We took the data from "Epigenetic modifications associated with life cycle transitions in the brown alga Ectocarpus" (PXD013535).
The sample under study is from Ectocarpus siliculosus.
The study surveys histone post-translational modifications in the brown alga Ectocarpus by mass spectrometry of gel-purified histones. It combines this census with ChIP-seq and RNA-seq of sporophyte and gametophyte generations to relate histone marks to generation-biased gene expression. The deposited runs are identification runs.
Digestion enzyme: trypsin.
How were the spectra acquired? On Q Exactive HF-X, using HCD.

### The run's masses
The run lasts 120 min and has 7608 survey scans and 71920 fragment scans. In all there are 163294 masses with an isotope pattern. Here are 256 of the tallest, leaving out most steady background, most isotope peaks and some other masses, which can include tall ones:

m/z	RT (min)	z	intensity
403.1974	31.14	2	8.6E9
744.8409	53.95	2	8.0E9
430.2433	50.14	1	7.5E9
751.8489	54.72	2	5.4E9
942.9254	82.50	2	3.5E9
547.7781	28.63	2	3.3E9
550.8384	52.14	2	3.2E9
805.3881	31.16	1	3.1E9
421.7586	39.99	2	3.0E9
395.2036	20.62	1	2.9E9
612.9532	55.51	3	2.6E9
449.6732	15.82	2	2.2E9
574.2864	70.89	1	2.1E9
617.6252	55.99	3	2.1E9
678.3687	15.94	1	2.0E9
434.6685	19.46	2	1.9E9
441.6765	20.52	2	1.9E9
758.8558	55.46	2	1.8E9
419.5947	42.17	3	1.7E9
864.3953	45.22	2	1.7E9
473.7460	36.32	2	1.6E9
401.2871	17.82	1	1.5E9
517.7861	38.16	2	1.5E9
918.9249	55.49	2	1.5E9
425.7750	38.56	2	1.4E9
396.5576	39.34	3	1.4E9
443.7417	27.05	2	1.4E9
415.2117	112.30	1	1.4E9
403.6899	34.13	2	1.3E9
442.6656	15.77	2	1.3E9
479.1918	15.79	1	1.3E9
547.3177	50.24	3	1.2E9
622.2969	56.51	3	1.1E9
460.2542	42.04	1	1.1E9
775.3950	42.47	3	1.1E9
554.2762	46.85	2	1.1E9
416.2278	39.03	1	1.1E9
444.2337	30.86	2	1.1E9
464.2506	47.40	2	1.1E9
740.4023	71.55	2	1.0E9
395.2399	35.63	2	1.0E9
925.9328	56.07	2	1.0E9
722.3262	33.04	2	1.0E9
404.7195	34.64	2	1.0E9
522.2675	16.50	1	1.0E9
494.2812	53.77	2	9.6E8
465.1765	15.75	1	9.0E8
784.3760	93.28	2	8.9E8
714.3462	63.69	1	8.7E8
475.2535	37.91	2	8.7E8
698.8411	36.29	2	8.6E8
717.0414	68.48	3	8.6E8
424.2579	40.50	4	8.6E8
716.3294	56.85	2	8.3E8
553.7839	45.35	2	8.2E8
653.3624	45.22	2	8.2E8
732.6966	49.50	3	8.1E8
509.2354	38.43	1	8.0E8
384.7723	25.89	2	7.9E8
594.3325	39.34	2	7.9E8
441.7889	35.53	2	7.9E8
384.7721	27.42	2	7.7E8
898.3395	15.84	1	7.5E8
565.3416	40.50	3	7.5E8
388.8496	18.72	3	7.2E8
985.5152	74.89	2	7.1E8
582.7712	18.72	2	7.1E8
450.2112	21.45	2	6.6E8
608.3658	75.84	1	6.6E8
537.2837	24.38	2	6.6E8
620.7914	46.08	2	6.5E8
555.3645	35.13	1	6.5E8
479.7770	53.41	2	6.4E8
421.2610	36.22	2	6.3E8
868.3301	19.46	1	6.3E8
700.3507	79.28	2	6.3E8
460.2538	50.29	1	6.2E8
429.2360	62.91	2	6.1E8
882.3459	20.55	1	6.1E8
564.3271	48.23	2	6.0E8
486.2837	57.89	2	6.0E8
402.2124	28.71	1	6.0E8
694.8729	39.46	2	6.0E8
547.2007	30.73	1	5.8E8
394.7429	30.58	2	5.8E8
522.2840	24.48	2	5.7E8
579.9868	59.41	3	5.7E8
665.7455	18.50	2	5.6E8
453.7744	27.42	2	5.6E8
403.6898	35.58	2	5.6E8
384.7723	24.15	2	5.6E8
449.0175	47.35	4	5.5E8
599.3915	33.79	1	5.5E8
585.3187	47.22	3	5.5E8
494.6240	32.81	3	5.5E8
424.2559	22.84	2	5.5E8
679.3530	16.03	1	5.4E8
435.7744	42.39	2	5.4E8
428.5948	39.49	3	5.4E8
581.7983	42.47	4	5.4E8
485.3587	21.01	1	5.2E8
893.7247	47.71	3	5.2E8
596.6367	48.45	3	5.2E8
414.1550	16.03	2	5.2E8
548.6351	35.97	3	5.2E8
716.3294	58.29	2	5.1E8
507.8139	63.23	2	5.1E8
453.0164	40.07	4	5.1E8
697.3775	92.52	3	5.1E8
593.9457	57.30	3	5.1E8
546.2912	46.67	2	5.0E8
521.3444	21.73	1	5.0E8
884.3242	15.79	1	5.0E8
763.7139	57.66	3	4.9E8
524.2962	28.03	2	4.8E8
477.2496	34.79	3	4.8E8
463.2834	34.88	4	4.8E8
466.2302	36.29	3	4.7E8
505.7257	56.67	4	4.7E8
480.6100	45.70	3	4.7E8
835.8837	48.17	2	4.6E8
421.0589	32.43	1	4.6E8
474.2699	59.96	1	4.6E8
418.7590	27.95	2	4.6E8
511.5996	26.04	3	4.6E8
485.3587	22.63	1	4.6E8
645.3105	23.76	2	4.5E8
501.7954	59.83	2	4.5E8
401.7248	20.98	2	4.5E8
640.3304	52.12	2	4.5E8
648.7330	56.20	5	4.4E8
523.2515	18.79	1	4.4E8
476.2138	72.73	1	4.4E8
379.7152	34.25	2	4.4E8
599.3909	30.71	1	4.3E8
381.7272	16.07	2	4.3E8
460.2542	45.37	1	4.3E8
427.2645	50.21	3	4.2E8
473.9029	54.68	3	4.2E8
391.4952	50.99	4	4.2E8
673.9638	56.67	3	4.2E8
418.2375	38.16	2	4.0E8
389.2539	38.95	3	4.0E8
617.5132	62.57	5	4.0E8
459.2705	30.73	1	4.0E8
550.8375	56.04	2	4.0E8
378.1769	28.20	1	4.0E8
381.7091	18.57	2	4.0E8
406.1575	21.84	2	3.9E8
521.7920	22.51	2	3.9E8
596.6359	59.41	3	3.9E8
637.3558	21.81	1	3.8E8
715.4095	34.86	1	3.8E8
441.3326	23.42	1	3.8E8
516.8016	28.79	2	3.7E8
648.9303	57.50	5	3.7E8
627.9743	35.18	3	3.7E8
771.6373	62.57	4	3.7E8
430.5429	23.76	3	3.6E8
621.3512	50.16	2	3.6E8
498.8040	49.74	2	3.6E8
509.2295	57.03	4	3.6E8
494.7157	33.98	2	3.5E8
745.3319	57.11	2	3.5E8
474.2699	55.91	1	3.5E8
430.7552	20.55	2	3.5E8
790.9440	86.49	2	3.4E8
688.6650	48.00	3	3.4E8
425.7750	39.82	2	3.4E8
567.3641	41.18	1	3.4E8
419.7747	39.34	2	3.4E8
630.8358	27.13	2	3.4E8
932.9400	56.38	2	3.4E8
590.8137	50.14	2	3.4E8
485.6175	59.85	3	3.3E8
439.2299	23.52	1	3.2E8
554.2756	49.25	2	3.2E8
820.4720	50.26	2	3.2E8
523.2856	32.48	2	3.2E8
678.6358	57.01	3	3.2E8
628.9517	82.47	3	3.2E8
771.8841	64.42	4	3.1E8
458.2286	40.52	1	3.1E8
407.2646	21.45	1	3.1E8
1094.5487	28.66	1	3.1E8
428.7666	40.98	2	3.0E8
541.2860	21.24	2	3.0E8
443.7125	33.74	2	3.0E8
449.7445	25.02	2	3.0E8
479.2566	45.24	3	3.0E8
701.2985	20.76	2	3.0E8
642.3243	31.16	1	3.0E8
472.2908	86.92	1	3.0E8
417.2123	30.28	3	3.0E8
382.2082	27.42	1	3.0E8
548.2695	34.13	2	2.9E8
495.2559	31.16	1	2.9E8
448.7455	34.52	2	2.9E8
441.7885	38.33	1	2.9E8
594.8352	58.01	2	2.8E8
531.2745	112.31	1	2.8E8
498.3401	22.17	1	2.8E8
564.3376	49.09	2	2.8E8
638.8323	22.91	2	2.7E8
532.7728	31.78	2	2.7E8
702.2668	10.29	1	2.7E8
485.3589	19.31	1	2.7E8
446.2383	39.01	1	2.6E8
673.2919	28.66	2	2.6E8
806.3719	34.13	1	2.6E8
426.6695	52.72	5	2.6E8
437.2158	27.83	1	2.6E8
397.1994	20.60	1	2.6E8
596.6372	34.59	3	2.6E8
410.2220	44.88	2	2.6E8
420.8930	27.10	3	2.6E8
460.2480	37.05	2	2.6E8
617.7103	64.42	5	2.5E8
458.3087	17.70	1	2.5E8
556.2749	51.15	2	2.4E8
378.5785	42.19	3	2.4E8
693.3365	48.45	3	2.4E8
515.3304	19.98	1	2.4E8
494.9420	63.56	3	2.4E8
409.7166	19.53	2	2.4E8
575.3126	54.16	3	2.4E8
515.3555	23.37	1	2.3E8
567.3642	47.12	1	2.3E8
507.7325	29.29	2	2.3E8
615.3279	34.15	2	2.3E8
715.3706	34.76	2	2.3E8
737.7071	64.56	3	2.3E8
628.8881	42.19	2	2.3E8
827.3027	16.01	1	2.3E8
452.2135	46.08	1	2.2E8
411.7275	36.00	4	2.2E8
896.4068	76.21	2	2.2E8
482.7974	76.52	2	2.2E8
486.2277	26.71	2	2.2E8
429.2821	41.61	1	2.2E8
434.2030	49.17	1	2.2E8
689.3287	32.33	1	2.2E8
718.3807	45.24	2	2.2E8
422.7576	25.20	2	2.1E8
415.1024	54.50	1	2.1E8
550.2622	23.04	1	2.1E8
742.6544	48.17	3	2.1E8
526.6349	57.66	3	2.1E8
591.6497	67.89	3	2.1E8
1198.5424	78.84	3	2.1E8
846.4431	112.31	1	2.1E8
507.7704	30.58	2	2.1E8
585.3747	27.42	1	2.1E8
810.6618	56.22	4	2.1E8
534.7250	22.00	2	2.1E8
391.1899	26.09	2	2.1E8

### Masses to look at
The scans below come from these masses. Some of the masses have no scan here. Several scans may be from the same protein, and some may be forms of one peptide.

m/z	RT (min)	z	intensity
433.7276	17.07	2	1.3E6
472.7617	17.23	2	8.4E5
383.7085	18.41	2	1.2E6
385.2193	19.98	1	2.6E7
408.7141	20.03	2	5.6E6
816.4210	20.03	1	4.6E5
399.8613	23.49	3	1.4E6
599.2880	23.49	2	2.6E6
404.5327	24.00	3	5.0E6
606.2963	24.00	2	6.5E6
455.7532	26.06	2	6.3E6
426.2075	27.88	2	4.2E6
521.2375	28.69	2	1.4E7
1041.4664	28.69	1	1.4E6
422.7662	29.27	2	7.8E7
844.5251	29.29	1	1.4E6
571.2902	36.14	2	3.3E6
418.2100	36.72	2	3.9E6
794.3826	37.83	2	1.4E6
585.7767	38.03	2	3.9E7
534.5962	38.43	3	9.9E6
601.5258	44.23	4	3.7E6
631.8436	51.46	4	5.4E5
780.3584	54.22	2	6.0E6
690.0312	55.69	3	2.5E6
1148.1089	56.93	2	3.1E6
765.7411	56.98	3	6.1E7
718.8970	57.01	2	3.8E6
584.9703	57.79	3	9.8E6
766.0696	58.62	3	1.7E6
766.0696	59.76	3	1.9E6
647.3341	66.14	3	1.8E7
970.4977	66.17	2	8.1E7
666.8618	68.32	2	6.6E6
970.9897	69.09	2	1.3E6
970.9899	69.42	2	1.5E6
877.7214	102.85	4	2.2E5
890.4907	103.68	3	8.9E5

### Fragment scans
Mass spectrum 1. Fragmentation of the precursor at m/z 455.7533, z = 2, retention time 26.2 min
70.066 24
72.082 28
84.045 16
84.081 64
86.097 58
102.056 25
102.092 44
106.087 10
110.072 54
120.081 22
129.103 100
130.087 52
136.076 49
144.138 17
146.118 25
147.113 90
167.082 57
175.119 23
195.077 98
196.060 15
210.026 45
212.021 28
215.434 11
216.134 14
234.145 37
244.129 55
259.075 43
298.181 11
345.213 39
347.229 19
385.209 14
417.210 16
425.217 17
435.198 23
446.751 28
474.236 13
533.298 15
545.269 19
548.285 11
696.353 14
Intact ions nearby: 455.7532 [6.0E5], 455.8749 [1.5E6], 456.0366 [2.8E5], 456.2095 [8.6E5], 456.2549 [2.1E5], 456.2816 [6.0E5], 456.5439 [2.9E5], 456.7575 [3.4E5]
Candidates: {"ESVHIPTK": 0.90}
Source protein: Uncharacterized protein (Esi_0010_0114, D8LC15)
Peak identities:
147.11,y1
345.21,y3
298.18,y5^2
129.10,y1-H2O
130.09,y1-NH3
435.20,b4-H2O
548.29,b5-H2O
102.06,a1
446.75,precursor-H2O^2
70.07,immonium P
72.08,immonium V
84.05,immonium E-H2O
84.08,immonium K-NH3
86.10,immonium L/I
110.07,immonium H

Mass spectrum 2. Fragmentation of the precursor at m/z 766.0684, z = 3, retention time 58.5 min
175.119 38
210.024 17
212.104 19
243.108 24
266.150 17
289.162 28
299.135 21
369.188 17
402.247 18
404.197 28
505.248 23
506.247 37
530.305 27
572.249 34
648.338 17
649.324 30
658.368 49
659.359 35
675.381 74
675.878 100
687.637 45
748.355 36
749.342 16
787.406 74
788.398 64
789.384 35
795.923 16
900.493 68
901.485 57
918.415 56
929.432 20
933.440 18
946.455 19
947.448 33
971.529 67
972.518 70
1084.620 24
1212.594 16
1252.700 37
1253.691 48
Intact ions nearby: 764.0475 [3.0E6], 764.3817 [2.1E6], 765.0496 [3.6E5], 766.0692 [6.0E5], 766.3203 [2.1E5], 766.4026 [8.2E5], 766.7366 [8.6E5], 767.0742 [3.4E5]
Candidates: {"VQKYEPN[Deamidated]SPPALALEQQINR": 0.50, "VQ[Deamidated]KYEPNSPPALALEQQINR": 0.45}
Source protein: Photosystem I reaction center subunit III (psaF, D1J7A8)
Peak identities, taking the likeliest candidate:
175.12,y1
289.16,y2
402.25,y3
530.31,y4
658.37,y5
787.41,y6
900.49,y7
971.53,y8
1084.62,y9
1252.70,y11
675.38,y12^2
648.34,b5
947.45,b8
1212.59,b11
929.43,b8-H2O
266.15,int PPA
675.88,y12^2 M+1

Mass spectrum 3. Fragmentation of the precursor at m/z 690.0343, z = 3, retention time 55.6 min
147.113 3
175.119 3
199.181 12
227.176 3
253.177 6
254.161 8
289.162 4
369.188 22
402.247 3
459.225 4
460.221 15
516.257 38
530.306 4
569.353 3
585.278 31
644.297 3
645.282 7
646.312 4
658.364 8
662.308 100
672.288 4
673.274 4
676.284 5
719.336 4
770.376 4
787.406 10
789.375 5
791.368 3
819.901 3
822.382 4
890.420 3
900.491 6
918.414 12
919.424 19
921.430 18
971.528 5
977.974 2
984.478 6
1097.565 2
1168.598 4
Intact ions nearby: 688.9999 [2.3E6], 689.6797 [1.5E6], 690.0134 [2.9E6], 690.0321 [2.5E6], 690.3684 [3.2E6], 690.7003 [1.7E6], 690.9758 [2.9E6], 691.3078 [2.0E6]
Candidates: {"KYEPNSPPALALEQQINR": 0.99}
Source protein: Photosystem I reaction center subunit III (psaF, D1J7A8)
Peak identities:
175.12,y1
289.16,y2
402.25,y3
530.31,y4
658.36,y5
787.41,y6
900.49,y7
971.53,y8
719.34,b6
984.48,b9
1097.57,b10
1168.60,b11
770.38,y6-NH3

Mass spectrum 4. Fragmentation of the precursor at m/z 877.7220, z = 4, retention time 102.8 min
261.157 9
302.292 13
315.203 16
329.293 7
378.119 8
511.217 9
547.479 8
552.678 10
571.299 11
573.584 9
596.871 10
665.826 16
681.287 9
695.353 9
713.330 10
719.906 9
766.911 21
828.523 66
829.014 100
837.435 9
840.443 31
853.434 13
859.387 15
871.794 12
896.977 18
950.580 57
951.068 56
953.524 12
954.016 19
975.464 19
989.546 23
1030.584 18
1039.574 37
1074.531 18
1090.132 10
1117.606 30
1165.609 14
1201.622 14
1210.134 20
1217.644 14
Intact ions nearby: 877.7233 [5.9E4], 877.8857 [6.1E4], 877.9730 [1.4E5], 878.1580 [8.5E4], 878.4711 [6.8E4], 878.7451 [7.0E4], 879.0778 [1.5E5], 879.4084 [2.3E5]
Candidates: {"FIGNPNNAFVAQGVTALLFGGLHLAKYDQFVGK at M+1": 0.90}
Source protein: Uncharacterized protein (Esi_0010_0114, D8LC15)
Peak identities:
766.91,y14^2
840.44,y15^2
896.98,y16^2
953.52,y17^2
1039.57,y19^2
1117.61,y21^2
261.16,b2
975.46,b9
1074.53,b10
1217.64,b24-H2O^2

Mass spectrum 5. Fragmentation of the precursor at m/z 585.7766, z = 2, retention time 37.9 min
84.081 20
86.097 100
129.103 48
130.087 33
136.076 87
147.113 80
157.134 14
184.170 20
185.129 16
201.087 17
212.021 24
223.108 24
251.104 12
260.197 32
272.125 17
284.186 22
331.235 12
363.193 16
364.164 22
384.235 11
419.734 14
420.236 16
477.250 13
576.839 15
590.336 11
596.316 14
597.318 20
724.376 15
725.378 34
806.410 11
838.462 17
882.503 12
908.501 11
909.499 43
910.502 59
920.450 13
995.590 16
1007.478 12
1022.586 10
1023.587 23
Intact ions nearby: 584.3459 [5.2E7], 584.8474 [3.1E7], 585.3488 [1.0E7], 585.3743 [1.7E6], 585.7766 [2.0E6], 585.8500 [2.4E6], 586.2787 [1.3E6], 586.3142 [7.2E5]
Candidates: {"YSNSELLC[Carbamidomethyl]GK": 0.99}
Source protein: Photosystem I reaction center subunit III (psaF, D1J7A8)
Peak identities:
147.11,y1
364.16,y3
477.25,y4
590.34,y5
806.41,y7
920.45,y8
1007.48,y9
251.10,b2
129.10,y1-H2O
130.09,y1-NH3
223.11,a2
84.08,immonium K-NH3
86.10,immonium L/I
136.08,immonium Y
Apparently also in the isolation window: RLNPDQLAIK (2+), giving y2 260.20, y3 331.24, b3 384.24, b5 596.32, b6 724.38, b8 908.50

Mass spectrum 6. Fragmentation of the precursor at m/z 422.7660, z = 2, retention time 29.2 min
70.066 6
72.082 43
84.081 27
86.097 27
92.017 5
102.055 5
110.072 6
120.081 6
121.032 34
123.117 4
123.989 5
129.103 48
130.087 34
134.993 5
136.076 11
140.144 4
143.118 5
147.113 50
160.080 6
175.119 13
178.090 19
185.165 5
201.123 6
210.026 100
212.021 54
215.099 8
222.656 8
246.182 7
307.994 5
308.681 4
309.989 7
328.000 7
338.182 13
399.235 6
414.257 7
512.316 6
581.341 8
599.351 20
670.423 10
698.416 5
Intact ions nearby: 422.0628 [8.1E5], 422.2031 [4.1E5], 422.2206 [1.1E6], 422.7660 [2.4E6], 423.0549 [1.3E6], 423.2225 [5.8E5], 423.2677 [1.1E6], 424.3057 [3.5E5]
Candidates: {"RLELSVK": 0.95}
Source protein: Photosystem I reaction center subunit III (psaF, D1J7A8)
Peak identities:
147.11,y1
246.18,y2
399.24,b3
512.32,b4
599.35,b5
698.42,b6
129.10,y1-H2O
130.09,y1-NH3
581.34,b5-H2O
670.42,a6
414.26,precursor-NH3^2
72.08,immonium V
84.08,immonium K-NH3
86.10,immonium L/I
102.06,immonium E

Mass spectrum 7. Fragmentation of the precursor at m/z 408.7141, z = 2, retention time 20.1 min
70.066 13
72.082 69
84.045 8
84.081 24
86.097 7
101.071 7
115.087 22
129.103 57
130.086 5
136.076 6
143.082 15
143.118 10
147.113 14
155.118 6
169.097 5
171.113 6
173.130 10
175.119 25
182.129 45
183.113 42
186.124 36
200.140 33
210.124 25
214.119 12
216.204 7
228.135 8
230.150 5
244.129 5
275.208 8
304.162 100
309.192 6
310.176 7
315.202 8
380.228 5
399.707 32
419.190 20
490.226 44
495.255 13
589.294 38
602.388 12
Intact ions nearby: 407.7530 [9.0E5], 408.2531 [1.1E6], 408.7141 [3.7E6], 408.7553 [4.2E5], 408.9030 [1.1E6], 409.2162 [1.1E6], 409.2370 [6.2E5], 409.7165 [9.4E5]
Candidates: {"QVVADER": 0.99}
Source protein: Uncharacterized protein (Esi_0010_0114, D8LC15)
Peak identities:
175.12,y1
304.16,y2
419.19,y3
490.23,y4
589.29,y5
228.14,b2
210.12,b2-H2O
309.19,b3-H2O
310.18,b3-NH3
380.23,b4-H2O
495.26,b5-H2O
101.07,a1
200.14,a2
399.71,precursor-H2O^2
143.12,int VA-CO
171.11,int VA
72.08,immonium V
84.05,immonium E-H2O

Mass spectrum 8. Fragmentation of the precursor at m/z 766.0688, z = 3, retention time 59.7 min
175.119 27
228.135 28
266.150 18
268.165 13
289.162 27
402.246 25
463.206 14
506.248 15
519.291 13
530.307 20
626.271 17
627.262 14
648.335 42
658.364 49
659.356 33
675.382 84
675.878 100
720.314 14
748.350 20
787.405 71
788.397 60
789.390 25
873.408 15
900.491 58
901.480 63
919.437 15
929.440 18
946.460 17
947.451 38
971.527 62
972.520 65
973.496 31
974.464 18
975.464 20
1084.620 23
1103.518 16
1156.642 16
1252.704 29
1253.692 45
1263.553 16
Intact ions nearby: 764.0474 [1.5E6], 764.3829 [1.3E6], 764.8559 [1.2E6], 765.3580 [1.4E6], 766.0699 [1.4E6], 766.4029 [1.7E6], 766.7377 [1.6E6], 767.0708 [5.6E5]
Against scan 3, the neutral mass is about 228.10 Da heavier. Recurring here: scan 3's y1, y2, y3, y4, y5, y6, y7 and y8. Shifted by that mass: scan 3's b6 to 947.45 (b8 here).
Candidates: {"VQKYEPN[Deamidated]SPPALALEQQINR": 0.95}
Source protein: Photosystem I reaction center subunit III (psaF, D1J7A8)
Peak identities:
175.12,y1
289.16,y2
402.25,y3
530.31,y4
658.36,y5
787.41,y6
900.49,y7
971.53,y8
1084.62,y9
1252.70,y11
675.38,y12^2
228.14,b2
519.29,b4
648.34,b5
947.45,b8
929.44,b8-H2O
266.15,int PPA
675.88,y12^2 M+1

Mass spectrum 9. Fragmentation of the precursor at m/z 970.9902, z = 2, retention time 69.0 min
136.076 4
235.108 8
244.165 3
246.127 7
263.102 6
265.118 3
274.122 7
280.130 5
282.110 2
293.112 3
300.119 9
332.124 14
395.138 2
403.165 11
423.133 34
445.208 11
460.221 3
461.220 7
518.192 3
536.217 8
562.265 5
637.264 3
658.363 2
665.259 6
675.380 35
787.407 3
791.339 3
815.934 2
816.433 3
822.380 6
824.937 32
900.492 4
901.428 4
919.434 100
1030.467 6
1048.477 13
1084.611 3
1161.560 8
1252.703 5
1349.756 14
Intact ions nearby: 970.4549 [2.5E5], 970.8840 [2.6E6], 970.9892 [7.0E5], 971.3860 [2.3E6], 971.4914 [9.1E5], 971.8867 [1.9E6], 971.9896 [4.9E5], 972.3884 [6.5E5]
Relative to scan 8, the neutral mass is about 355.22 Da lighter. Recurring here: scan 8's y5, y6, y7, y9, y11 and y12^2. Moved by the same mass: that scan's b5 to 293.11 (b2 here).
Candidates: {"YEPN[Deamidated]SPPALALEQQINR": 0.85, "anything else": 0.15}
Source protein: Photosystem I reaction center subunit III (psaF, D1J7A8)
Peak identities:
658.36,y5
787.41,y6
900.49,y7
1084.61,y9
1252.70,y11
1349.76,y12
675.38,y12^2
824.94,y15^2
293.11,b2
815.93,y15-H2O^2
265.12,a2
282.11,int PN[Deamidated]S-H2O
300.12,int PN[Deamidated]S
136.08,immonium Y
816.43,y15-H2O^2 M+1

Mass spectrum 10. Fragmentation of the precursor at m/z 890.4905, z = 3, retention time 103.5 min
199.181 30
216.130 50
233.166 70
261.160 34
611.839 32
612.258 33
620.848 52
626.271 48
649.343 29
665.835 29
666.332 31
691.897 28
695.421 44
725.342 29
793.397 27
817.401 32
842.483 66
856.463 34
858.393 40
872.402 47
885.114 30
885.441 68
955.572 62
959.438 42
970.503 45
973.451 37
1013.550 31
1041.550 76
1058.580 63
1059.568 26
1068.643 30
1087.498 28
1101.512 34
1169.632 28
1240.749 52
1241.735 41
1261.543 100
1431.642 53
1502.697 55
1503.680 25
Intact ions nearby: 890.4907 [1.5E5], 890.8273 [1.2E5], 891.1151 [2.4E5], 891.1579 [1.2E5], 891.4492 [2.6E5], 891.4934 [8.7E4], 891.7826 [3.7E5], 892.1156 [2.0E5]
Candidates: {"FIGNPNNAFVAQGVTALLFGGLHLAK": 0.60, "anything else": 0.40}
Source protein: Uncharacterized protein (Esi_0010_0114, D8LC15), if the peptide is right
Peak identities:
695.42,y7
842.48,y8
955.57,y9
1068.64,y10
1240.75,y12
261.16,b2
233.17,a2

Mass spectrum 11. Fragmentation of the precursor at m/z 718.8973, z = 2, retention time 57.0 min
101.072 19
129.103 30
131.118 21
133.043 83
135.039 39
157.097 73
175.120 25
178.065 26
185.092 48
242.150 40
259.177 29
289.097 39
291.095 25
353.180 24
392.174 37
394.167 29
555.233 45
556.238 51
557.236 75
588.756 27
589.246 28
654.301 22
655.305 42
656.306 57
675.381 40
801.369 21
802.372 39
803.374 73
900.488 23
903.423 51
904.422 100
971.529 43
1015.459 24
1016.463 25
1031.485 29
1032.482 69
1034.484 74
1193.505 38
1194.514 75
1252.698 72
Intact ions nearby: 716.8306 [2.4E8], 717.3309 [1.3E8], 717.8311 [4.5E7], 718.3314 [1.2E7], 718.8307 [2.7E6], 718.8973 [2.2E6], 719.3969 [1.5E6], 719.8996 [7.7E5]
Against scan 3, this peptide measures about 631.30 Da lighter. Recurring here: scan 3's y1, y7 and y8. Moved by the same mass: scan 3's b9 to 353.18 (b4 here).
Candidates: {"SPPALALEQQINR": 0.99}
Source protein: Photosystem I reaction center subunit III (psaF, D1J7A8)
Peak identities:
175.12,y1
900.49,y7
971.53,y8
1252.70,y11
675.38,y12^2
185.09,b2
353.18,b4
157.10,a2
101.07,immonium Q

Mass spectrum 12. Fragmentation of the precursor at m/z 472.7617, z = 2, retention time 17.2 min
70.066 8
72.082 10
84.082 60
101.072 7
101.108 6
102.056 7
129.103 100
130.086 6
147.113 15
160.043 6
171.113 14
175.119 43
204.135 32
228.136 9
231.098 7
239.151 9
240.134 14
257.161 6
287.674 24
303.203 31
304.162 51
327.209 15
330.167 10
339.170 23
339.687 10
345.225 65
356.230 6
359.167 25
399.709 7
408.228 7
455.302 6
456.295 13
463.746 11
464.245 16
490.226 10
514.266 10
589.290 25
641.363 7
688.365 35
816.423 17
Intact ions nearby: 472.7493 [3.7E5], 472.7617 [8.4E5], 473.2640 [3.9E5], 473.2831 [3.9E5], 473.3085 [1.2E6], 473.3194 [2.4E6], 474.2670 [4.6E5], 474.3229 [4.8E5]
Compared with scan 7, the neutral mass is about 128.10 Da heavier. Recurring here: that scan's y1, y2, y4 and y5. Shifted by that mass: scan 7's b2 to 356.23 (b3 here).
Candidates: {"KQVVADER": 0.99}
Source protein: Uncharacterized protein (Esi_0010_0114, D8LC15)
Peak identities:
175.12,y1
304.16,y2
490.23,y4
589.29,y5
688.37,y6
816.42,y7
257.16,b2
356.23,b3
455.30,b4
641.36,b6
399.71,y7-H2O^2
239.15,b2-H2O
240.13,b2-NH3
101.11,a1
464.25,precursor-NH3^2
72.08,immonium V
84.08,immonium K-NH3
101.07,immonium Q
102.06,immonium E

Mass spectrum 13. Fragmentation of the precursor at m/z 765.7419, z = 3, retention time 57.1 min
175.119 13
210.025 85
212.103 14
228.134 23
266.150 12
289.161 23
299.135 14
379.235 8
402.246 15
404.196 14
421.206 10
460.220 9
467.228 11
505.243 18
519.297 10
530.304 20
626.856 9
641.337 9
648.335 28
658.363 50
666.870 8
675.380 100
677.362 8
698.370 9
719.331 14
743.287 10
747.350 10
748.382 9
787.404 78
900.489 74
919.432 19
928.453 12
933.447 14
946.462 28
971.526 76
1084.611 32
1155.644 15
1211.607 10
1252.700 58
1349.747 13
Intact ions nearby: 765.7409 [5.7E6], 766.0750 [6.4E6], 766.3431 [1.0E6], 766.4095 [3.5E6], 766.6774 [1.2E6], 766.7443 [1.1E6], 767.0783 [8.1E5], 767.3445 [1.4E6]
Against scan 8, the neutral mass is about 0.98 Da lighter. Recurring here: that scan's y4, y5, y6, y7, y8, y9, y11 and y12^2. Shifted by that mass: scan 8's b8 to 946.46.
Candidates: {"VQKYEPNSPPALALEQQINR": 0.99}
Source protein: Photosystem I reaction center subunit III (psaF, D1J7A8)
Peak identities:
175.12,y1
289.16,y2
402.25,y3
530.30,y4
658.36,y5
787.40,y6
900.49,y7
971.53,y8
1084.61,y9
1155.64,y10
1252.70,y11
626.86,y11^2
1349.75,y12
675.38,y12^2
228.13,b2
519.30,b4
648.34,b5
946.46,b8
1211.61,b11
698.37,b13^2
641.34,y5-NH3
666.87,y12-NH3^2
928.45,b8-H2O
212.10,int PN
266.15,int PPA
299.14,int PNS
379.24,int PPAL
421.21,int KYE

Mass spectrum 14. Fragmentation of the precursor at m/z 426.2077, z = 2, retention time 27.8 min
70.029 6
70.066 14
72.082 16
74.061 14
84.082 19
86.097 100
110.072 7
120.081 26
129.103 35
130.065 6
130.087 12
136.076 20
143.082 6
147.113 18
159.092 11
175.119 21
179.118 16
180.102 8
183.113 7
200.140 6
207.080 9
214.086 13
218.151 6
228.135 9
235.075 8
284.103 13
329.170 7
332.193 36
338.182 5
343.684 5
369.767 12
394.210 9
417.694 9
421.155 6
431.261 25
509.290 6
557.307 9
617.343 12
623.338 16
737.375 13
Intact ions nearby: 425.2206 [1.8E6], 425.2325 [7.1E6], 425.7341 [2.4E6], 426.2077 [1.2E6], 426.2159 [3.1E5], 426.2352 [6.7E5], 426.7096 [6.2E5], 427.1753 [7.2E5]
Candidates: {"M[Oxidation]SWVGGAK": 0.99}
Source protein: Uncharacterized protein (Esi_0010_0114, D8LC15)
Peak identities:
147.11,y1
218.15,y2
332.19,y4
431.26,y5
617.34,y6
235.08,b2
421.16,b3
129.10,y1-H2O
130.09,y1-NH3
200.14,y2-H2O
343.68,y7-H2O^2
207.08,a2
394.21,precursor-CH4SO^2
417.69,precursor-NH3^2
72.08,immonium V
84.08,immonium K-NH3
159.09,immonium W

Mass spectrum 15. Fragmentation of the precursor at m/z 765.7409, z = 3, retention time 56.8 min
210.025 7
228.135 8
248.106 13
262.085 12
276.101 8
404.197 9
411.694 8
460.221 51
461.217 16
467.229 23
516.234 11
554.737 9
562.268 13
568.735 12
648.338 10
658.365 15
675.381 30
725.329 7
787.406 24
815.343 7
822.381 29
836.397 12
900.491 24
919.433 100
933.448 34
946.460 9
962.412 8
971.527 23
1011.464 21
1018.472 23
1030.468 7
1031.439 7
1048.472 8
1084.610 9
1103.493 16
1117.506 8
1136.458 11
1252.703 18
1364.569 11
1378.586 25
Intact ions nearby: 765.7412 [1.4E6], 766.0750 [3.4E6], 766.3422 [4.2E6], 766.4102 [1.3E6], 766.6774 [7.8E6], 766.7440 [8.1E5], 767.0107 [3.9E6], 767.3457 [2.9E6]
Same precursor as scan 13 and at about the same time. Recurring here: scan 13's b8, y5, y6, y7, y8, y9, y11 and y12^2.
Candidates: {"VQKYEPNSPPALALEQQINR": 0.90}
Source protein: Photosystem I reaction center subunit III (psaF, D1J7A8)
Peak identities:
658.37,y5
787.41,y6
900.49,y7
971.53,y8
1084.61,y9
1252.70,y11
675.38,y12^2
228.14,b2
648.34,b5
946.46,b8

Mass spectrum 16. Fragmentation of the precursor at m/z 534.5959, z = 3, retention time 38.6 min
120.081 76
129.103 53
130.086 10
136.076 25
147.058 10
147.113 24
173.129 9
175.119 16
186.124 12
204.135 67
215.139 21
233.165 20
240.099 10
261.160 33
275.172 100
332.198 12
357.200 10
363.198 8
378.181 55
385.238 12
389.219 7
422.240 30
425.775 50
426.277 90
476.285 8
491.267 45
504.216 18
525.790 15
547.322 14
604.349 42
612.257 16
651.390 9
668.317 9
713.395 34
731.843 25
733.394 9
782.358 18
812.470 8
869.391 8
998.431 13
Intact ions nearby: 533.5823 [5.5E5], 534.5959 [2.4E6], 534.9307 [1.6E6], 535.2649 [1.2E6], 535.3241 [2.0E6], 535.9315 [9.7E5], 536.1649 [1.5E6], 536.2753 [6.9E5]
Candidates: {"FNRYSNSELLC[Propionamide]GK": 0.75, "anything else": 0.25}
Source protein: Photosystem I reaction center subunit III (psaF, D1J7A8), if the peptide is right
Peak identities:
147.11,y1
204.14,y2
378.18,y3
491.27,y4
604.35,y5
733.39,y6
668.32,b5
782.36,b6
869.39,b7
998.43,b8
129.10,y1-H2O
130.09,y1-NH3
186.12,y2-H2O
120.08,immonium F
136.08,immonium Y

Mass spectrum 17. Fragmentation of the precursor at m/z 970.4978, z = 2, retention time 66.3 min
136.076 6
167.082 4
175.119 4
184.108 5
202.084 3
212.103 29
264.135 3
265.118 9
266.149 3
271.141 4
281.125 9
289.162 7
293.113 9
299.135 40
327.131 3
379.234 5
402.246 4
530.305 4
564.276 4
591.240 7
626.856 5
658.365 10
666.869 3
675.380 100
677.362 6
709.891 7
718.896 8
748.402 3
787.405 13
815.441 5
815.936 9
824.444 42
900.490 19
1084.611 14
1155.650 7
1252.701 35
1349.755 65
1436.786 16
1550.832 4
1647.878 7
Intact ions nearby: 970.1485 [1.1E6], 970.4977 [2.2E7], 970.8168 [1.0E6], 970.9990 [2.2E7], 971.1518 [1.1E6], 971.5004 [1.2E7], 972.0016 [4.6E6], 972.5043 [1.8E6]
Against scan 9, this peptide measures about 0.98 Da lighter. The peaks in common include that scan's b2, y5, y6, y7, y9, y11, y12 and y12^2. Moved by the same mass, divided by the ion's charge: scan 9's y15^2 to 824.44.
Candidates: {"YEPNSPPALALEQQINR": 0.99}
Source protein: Photosystem I reaction center subunit III (psaF, D1J7A8)
Peak identities:
175.12,y1
289.16,y2
402.25,y3
530.31,y4
658.37,y5
787.41,y6
900.49,y7
1084.61,y9
1155.65,y10
1252.70,y11
626.86,y11^2
1349.76,y12
675.38,y12^2
1436.79,y13
718.90,y13^2
1550.83,y14
1647.88,y15
824.44,y15^2
293.11,b2
591.24,b5
666.87,y12-NH3^2
709.89,y13-H2O^2
815.44,y15-H2O^2
815.94,y15-NH3^2
265.12,a2
184.11,int PN-CO
202.08,int NS
212.10,int PN
266.15,int PPA
281.13,int PNS-H2O
299.14,int PNS
379.23,int PPAL
564.28,int PNSPPA
136.08,immonium Y

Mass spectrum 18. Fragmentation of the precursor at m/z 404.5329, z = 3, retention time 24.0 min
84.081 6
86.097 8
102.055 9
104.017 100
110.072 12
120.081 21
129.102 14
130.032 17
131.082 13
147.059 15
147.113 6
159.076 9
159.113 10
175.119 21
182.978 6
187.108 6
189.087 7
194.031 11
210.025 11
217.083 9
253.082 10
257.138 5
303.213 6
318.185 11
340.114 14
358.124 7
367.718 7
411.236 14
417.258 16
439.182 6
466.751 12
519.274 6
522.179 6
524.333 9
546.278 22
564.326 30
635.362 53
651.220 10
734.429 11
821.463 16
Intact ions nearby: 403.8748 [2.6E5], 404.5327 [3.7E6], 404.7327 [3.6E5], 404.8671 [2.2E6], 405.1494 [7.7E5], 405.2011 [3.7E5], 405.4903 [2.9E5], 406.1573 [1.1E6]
Candidates: {"C[Propionamide]SESVAFNKR": 0.90}
Source protein: Photosystem I reaction center subunit III (psaF, D1J7A8)
Peak identities:
175.12,y1
303.21,y2
417.26,y3
564.33,y4
635.36,y5
318.19,y5^2
734.43,y6
367.72,y6^2
821.46,y7
411.24,y7^2
519.27,y9^2
466.75,y8-H2O^2
147.06,a1
159.11,int SV-CO
187.11,int SV
189.09,int SE-CO
217.08,int SE
84.08,immonium K-NH3
102.06,immonium E
120.08,immonium F

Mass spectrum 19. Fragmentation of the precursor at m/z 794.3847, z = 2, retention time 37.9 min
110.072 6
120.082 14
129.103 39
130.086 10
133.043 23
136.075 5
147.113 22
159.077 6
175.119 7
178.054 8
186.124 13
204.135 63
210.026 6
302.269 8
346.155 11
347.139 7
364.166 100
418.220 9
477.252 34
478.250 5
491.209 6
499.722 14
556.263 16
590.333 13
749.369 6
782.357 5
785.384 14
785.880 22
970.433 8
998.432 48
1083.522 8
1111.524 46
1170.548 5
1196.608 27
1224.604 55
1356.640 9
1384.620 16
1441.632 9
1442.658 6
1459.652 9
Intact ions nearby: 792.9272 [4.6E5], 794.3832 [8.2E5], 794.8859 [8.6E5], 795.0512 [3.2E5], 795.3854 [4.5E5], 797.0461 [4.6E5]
Relative to scan 5, this peptide measures about 417.22 Da heavier. Shared peaks include scan 5's y1, y3, y4 and y5.
Candidates: {"FNRYSNSELLC[Carbamidomethyl]GK": 0.99}
Source protein: Photosystem I reaction center subunit III (psaF, D1J7A8)
Peak identities:
147.11,y1
204.14,y2
364.17,y3
477.25,y4
590.33,y5
1170.55,y10
418.22,b3
782.36,b6
998.43,b8
499.72,b8^2
1111.52,b9
556.26,b9^2
1224.60,b10
1384.62,b11
129.10,y1-H2O
130.09,y1-NH3
186.12,y2-H2O
346.16,y3-H2O
347.14,y3-NH3
491.21,b8-NH3^2
970.43,a8
1083.52,a9
1196.61,a10
1356.64,a11
785.38,precursor-H2O^2
785.88,precursor-NH3^2
120.08,immonium F
133.04,immonium C(cam)
136.08,immonium Y

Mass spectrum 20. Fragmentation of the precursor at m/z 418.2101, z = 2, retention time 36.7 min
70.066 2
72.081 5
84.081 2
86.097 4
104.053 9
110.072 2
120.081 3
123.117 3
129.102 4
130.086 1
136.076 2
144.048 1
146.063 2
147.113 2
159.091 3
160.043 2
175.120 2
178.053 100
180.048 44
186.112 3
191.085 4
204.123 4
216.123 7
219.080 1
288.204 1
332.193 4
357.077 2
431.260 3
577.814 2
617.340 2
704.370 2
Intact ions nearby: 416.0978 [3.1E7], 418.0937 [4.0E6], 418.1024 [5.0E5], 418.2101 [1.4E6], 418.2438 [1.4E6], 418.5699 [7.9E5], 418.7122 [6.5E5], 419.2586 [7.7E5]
Relative to scan 14, the neutral mass is about 16.00 Da lighter. Recurring here: that scan's y1, y4, y5 and y6. Moved by the same mass: that scan's b2 to 219.08.
Candidates: {"MSWVGGAK": 0.99}
Source protein: Uncharacterized protein (Esi_0010_0114, D8LC15)
Peak identities:
147.11,y1
332.19,y4
431.26,y5
617.34,y6
704.37,y7
219.08,b2
129.10,y1-H2O
130.09,y1-NH3
191.09,a2
72.08,immonium V
84.08,immonium K-NH3
104.05,immonium M
159.09,immonium W

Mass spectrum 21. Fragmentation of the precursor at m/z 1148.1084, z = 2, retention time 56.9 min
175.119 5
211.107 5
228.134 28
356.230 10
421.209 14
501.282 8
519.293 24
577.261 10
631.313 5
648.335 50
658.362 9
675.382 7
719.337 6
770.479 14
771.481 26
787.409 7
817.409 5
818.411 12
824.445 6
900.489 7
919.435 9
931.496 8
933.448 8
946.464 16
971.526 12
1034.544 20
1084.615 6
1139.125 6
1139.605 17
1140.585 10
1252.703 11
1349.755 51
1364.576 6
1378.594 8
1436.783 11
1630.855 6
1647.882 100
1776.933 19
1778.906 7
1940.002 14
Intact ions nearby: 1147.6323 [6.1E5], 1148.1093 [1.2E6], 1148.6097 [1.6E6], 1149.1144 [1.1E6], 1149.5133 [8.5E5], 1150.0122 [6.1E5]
The same neutral mass as scan 15, in a different charge state and at about the same time. The peaks in common include scan 15's b8, y5, y6, y7, y8, y9, y11 and y12^2.
Candidates: {"VQKYEPNSPPALALEQQINR": 0.99}
Source protein: Photosystem I reaction center subunit III (psaF, D1J7A8)
Peak identities:
175.12,y1
658.36,y5
787.41,y6
900.49,y7
971.53,y8
1084.62,y9
1252.70,y11
1349.76,y12
675.38,y12^2
1436.78,y13
1647.88,y15
824.45,y15^2
1776.93,y16
1940.00,y17
1034.54,y18^2
228.13,b2
356.23,b3
519.29,b4
648.34,b5
946.46,b8
1630.86,y15-NH3
211.11,b2-NH3
501.28,b4-H2O
631.31,b5-NH3
1139.61,precursor-NH3^2
421.21,int KYE

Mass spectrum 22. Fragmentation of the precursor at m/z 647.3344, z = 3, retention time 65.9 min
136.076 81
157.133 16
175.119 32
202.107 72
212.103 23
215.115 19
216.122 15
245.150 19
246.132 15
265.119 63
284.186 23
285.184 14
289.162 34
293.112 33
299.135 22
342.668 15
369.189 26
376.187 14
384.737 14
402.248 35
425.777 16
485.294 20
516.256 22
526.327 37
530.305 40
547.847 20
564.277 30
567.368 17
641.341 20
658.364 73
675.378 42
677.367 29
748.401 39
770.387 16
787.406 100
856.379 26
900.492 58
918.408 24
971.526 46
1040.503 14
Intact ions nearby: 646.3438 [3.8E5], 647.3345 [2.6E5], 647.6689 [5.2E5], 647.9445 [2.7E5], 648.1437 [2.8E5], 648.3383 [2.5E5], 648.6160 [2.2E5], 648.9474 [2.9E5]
The same neutral mass as scan 17, at another charge and at about the same time. The peaks in common include that scan's y1, y2, y3, y4, y5, y6, y7 and y12^2.
Candidates: {"YEPNSPPALALEQQINR": 0.99}
Source protein: Photosystem I reaction center subunit III (psaF, D1J7A8)
Peak identities:
175.12,y1
289.16,y2
402.25,y3
530.31,y4
658.36,y5
787.41,y6
900.49,y7
971.53,y8
675.38,y12^2
293.11,b2
856.38,b8
1040.50,b10
770.39,y6-NH3
265.12,a2
212.10,int PN
299.14,int PNS
564.28,int PNSPPA
136.08,immonium Y

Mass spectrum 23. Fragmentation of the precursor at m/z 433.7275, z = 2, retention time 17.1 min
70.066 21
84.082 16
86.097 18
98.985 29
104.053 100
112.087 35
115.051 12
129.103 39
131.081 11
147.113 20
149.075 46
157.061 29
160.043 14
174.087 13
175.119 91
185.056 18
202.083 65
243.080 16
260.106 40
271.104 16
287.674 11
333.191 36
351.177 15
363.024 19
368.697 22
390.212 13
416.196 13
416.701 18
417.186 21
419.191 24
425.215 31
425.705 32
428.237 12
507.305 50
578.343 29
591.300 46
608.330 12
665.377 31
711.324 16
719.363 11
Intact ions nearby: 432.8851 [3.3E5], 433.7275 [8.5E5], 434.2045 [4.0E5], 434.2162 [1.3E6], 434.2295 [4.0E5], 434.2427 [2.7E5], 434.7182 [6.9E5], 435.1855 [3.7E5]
Candidates: {"SNSAGFKR": 0.95}
Source protein: Uncharacterized protein (Esi_0010_0114, D8LC15)
Peak identities:
175.12,y1
507.31,y4
578.34,y5
665.38,y6
333.19,y6^2
390.21,y7^2
202.08,b2
185.06,b2-NH3
271.10,b3-H2O
174.09,a2
425.22,precursor-NH3^2
84.08,immonium K-NH3
112.09,immonium R-NH3

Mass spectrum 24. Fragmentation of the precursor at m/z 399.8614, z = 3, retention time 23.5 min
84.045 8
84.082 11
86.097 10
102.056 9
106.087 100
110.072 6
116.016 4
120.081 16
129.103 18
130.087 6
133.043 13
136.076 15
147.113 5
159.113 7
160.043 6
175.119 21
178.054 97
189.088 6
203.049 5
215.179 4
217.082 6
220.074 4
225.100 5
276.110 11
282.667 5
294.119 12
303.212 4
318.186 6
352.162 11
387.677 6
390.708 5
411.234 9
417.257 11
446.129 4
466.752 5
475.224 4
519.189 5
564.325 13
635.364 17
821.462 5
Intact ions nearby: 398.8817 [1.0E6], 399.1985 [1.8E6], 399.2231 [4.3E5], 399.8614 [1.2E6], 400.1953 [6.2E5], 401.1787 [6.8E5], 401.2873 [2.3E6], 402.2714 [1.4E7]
Against scan 18, the neutral mass is about 14.01 Da lighter. Shared peaks include that scan's y1, y2, y3, y4, y5, y5^2, y7 and y7^2.
Candidates: {"C[Carbamidomethyl]SESVAFNKR": 0.99}
Source protein: Photosystem I reaction center subunit III (psaF, D1J7A8)
Peak identities:
175.12,y1
303.21,y2
417.26,y3
564.33,y4
282.67,y4^2
635.36,y5
318.19,y5^2
821.46,y7
411.23,y7^2
466.75,y8-H2O^2
446.13,b4-H2O
133.04,a1
220.07,a2
84.05,immonium E-H2O
84.08,immonium K-NH3
102.06,immonium E
120.08,immonium F

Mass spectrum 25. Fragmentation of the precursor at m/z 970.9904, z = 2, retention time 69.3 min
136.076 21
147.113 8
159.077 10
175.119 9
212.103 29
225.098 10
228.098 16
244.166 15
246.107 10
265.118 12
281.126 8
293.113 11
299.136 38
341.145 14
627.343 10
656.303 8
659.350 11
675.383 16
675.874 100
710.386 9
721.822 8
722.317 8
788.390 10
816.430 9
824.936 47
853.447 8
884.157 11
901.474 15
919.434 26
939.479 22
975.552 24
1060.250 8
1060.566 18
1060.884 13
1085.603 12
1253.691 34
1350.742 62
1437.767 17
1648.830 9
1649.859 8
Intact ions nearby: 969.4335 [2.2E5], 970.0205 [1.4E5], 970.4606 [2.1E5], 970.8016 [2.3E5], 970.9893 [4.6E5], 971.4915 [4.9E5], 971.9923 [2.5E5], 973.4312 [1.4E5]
Candidates: {"YEPNSPPALALEQQIN[Deamidated]R": 0.35, "YEPNSPPALALEQ[Deamidated]QINR": 0.30, "YEPNSPPALALEQQ[Deamidated]INR": 0.30}
Source protein: Photosystem I reaction center subunit III (psaF, D1J7A8)
Peak identities, taking the likeliest candidate:
175.12,y1
659.35,y5
788.39,y6
901.47,y7
1085.60,y9
1253.69,y11
627.34,y11^2
1350.74,y12
675.87,y12^2
1437.77,y13
824.94,y15^2
293.11,b2
710.39,y13-H2O^2
816.43,y15-NH3^2
265.12,a2
212.10,int PN
281.13,int PNS-H2O
299.14,int PNS
341.15,int EPN
136.08,immonium Y

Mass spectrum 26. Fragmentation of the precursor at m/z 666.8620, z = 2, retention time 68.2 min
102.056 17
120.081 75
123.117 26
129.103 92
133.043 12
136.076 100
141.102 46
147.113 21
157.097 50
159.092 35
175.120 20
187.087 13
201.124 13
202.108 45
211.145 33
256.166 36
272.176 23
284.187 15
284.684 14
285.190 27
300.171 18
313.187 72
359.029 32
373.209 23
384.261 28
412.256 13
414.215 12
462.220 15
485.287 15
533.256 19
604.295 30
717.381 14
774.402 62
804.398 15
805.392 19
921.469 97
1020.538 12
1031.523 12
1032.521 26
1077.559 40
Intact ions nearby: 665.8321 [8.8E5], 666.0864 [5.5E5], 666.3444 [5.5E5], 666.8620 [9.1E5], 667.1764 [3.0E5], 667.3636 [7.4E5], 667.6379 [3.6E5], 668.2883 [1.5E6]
Candidates: {"GVVGVFGLAADEAK": 0.99}
Source protein: Uncharacterized protein (Esi_0010_0114, D8LC15)
Peak identities:
147.11,y1
462.22,y4
533.26,y5
604.30,y6
717.38,y7
774.40,y8
921.47,y9
1020.54,y10
1077.56,y11
157.10,b2
256.17,b3
313.19,b4
412.26,b5
201.12,y2-NH3
129.10,a2
285.19,a4
384.26,a5
102.06,immonium E
120.08,immonium F

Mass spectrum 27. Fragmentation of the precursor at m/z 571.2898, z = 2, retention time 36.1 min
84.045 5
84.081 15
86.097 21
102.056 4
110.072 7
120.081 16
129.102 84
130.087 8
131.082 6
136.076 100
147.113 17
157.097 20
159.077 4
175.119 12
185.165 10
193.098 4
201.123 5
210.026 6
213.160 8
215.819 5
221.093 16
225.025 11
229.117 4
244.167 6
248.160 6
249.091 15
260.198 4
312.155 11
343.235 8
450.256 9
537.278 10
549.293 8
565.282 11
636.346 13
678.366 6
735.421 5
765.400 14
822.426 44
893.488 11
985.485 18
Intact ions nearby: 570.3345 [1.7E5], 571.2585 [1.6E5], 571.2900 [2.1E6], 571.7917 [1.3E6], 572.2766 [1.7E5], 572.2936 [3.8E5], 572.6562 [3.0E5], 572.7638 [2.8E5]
Candidates: {"GVYGSIDTTTK": 0.99}
Source protein: Uncharacterized protein (Esi_0010_0114, D8LC15)
Peak identities:
147.11,y1
248.16,y2
450.26,y4
565.28,y5
678.37,y6
765.40,y7
822.43,y8
985.49,y9
157.10,b2
130.09,y1-NH3
129.10,a2
193.10,int YG-CO
201.12,int SI
221.09,int YG
229.12,int ID
84.08,immonium K-NH3
86.10,immonium L/I
136.08,immonium Y

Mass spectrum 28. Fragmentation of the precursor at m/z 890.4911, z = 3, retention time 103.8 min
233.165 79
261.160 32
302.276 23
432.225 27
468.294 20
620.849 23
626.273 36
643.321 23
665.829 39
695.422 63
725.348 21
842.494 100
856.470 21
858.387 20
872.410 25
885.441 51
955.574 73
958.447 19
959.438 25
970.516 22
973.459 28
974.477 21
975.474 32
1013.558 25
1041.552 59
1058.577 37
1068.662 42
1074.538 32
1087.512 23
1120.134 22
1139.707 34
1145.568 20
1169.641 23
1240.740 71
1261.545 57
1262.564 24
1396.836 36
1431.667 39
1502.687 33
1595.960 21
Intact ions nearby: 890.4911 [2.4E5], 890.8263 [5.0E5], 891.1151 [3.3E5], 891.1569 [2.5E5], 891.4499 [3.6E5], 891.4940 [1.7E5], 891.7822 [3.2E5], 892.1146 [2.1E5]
Candidates: {"FIGNPNNAFVAQGVTALLFGGLHLAK": 0.99}
Source protein: Uncharacterized protein (Esi_0010_0114, D8LC15)
Peak identities:
468.29,y4
695.42,y7
842.49,y8
955.57,y9
1068.66,y10
1240.74,y12
1396.84,y14
261.16,b2
432.23,b4
643.32,b6
975.47,b9
1074.54,b10
1145.57,b11
958.45,b9-NH3
233.17,a2

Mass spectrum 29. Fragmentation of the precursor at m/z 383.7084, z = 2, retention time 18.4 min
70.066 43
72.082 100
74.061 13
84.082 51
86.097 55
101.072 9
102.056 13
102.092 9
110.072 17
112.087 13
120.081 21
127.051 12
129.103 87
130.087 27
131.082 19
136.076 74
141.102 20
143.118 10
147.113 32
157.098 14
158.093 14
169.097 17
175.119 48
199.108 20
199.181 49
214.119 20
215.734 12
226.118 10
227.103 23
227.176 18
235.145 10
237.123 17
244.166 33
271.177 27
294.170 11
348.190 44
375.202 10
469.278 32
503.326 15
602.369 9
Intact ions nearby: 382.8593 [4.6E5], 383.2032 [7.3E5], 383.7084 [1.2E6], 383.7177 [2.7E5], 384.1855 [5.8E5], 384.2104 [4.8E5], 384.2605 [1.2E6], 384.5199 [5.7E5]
Candidates: {"APEPQPK": 0.95}
Source protein: Uncharacterized protein (Esi_0010_0114, D8LC15)
Peak identities:
147.11,y1
244.17,y2
469.28,y4
235.15,y4^2
348.19,y6^2
169.10,b2
129.10,y1-H2O
130.09,y1-NH3
141.10,a2
70.07,immonium P
84.08,immonium K-NH3
101.07,immonium Q
102.06,immonium E

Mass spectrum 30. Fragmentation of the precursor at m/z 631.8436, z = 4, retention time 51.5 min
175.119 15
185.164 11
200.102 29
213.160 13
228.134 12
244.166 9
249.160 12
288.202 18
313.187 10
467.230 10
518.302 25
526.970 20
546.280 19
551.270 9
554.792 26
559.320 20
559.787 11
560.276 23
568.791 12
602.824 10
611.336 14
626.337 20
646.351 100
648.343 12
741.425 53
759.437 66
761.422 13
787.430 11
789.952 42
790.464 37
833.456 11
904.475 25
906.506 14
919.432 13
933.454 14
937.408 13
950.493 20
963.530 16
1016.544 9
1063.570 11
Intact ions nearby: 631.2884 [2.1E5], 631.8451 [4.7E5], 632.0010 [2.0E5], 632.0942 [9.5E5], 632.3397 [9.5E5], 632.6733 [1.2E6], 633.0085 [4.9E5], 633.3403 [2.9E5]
Compared with scan 13, the neutral mass is about 229.14 Da heavier. Recurring here: that scan's b2 and b5. Moved by the same mass, divided by the ion's charge: scan 13's y2 to 518.30 (y4 here), y4 to 759.44 (y6 here), y6 to 1016.54 (y8 here), y11^2 to 741.43 (y13^2 here), y12^2 to 789.95 (y14^2 here).
Candidates: {"VQKYEPNSPPALALEQQINRTK": 0.90}
Source protein: Photosystem I reaction center subunit III (psaF, D1J7A8)
Peak identities:
518.30,y4
759.44,y6
1016.54,y8
741.43,y13^2
789.95,y14^2
526.97,y14^3
833.46,y15^2
626.34,y17^3
228.13,b2
648.34,b5

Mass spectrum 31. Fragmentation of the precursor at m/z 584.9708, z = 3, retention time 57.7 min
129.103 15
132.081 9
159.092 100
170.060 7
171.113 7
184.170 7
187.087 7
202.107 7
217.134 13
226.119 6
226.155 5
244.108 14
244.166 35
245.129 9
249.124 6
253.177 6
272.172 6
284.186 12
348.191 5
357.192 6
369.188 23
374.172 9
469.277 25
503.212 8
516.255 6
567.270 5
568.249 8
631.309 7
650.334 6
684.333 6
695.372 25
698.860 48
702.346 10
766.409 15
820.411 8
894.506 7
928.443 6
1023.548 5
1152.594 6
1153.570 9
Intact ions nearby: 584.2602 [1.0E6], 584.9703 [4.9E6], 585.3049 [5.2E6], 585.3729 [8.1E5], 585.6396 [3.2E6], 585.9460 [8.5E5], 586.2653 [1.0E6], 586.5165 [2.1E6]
Relative to scan 29, the neutral mass is about 986.49 Da heavier. The peaks in common include that scan's y2, y4 and y6^2.
Candidates: {"IGWPFEEKAPEPQPK": 0.99}
Source protein: Uncharacterized protein (Esi_0010_0114, D8LC15)
Peak identities:
244.17,y2
469.28,y4
695.37,y6
348.19,y6^2
766.41,y7
894.51,y8
1023.55,y9
1152.59,y10
650.33,y11^2
698.86,y12^2
820.41,y14^2
171.11,b2
357.19,b3
129.10,y1-H2O
226.16,y2-H2O
217.13,int PF-CO
226.12,int PQ
244.11,int GW
245.13,int PF
374.17,int PFE
503.21,int PFEE
631.31,int PFEEK
702.35,int PFEEKA
159.09,immonium W

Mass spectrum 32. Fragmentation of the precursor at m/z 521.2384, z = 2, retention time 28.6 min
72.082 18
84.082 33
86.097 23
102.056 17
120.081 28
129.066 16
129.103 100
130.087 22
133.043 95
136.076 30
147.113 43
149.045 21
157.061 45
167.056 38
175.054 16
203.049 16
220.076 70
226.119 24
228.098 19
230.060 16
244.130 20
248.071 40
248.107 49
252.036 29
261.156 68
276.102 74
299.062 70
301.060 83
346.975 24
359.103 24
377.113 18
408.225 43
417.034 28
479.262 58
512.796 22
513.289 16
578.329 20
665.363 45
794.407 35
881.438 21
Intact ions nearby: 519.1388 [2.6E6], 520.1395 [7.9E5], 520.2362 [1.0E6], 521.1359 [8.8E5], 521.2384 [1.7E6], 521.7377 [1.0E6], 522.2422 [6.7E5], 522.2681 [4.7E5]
Relative to scan 24, the neutral mass is about 156.10 Da lighter. Moved by the same mass: that scan's y2 to 147.11 (y1 here), y3 to 261.16 (y2 here), y4 to 408.23 (y3 here), y5 to 479.26 (y4 here), y7 to 665.36 (y6 here).
Candidates: {"C[Carbamidomethyl]SESVAFNK": 0.99}
Source protein: Photosystem I reaction center subunit III (psaF, D1J7A8)
Peak identities:
147.11,y1
261.16,y2
408.23,y3
479.26,y4
578.33,y5
665.36,y6
794.41,y7
881.44,y8
248.07,b2
377.11,b3
129.10,y1-H2O
130.09,y1-NH3
244.13,y2-NH3
230.06,b2-H2O
359.10,b3-H2O
133.04,a1
220.08,a2
72.08,immonium V
84.08,immonium K-NH3
102.06,immonium E
120.08,immonium F

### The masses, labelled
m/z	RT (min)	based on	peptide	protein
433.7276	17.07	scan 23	SNSAGFKR	Uncharacterized protein (D8LC15)
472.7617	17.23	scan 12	KQVVADER	Uncharacterized protein (D8LC15)
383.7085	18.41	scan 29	APEPQPK	Uncharacterized protein (D8LC15)
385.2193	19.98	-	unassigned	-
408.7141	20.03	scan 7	QVVADER	Uncharacterized protein (D8LC15)
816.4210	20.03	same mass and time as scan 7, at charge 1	QVVADER	Uncharacterized protein (D8LC15)
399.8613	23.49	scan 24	C[Carbamidomethyl]SESVAFNKR	psaF
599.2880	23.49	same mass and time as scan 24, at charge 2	C[Carbamidomethyl]SESVAFNKR	psaF
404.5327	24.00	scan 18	C[Propionamide]SESVAFNKR	psaF
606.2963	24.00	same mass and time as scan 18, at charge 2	C[Propionamide]SESVAFNKR	psaF
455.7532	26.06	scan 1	ESVHIPTK	Uncharacterized protein (D8LC15)
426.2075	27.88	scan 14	M[Oxidation]SWVGGAK	Uncharacterized protein (D8LC15)
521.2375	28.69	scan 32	C[Carbamidomethyl]SESVAFNK	psaF
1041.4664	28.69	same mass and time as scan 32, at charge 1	C[Carbamidomethyl]SESVAFNK	psaF
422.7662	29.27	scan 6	RLELSVK	psaF
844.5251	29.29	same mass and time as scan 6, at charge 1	RLELSVK	psaF
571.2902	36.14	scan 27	GVYGSIDTTTK	Uncharacterized protein (D8LC15)
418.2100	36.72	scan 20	MSWVGGAK	Uncharacterized protein (D8LC15)
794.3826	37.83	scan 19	FNRYSNSELLC[Carbamidomethyl]GK	psaF
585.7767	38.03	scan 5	YSNSELLC[Carbamidomethyl]GK	psaF
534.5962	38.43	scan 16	FNRYSNSELLC[Propionamide]GK (uncertain)	psaF, if the peptide is right
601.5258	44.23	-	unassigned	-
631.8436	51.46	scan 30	VQKYEPNSPPALALEQQINRTK	psaF
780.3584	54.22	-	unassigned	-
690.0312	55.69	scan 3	KYEPNSPPALALEQQINR	psaF
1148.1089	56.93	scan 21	VQKYEPNSPPALALEQQINR	psaF
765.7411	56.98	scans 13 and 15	VQKYEPNSPPALALEQQINR	psaF
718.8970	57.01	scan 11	SPPALALEQQINR	psaF
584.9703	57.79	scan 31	IGWPFEEKAPEPQPK	Uncharacterized protein (D8LC15)
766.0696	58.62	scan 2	VQKYEPN[Deamidated]SPPALALEQQINR (site uncertain)	psaF
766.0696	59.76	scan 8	VQKYEPN[Deamidated]SPPALALEQQINR	psaF
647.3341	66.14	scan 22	YEPNSPPALALEQQINR	psaF
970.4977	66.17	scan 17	YEPNSPPALALEQQINR	psaF
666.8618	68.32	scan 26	GVVGVFGLAADEAK	Uncharacterized protein (D8LC15)
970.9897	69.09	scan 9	YEPN[Deamidated]SPPALALEQQINR	psaF
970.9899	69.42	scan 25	YEPNSPPALALEQQIN[Deamidated]R (site uncertain)	psaF
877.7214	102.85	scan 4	FIGNPNNAFVAQGVTALLFGGLHLAKYDQFVGK at M+1	Uncharacterized protein (D8LC15)
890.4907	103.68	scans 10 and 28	FIGNPNNAFVAQGVTALLFGGLHLAK	Uncharacterized protein (D8LC15)

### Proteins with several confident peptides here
- Scans 1, 4, 7, 12, 14, 20, 23, 26, 27, 28, 29 and 31: 11 peptides of Uncharacterized protein (Esi_0010_0114, D8LC15). These scans cover residues 51-75, 101-138, 144-176 and 218-225 of its 275 residues. Scan 10 may belong here too.
- Scans 2, 3, 5, 6, 8, 9, 11, 13, 15, 17, 18, 19, 21, 22, 24, 25, 30 and 32: 10 peptides of Photosystem I reaction center subunit III (psaF, D1J7A8). These scans cover residues 64-79, 85-106 and 109-121 of its 217 residues. Scan 16 may belong here too.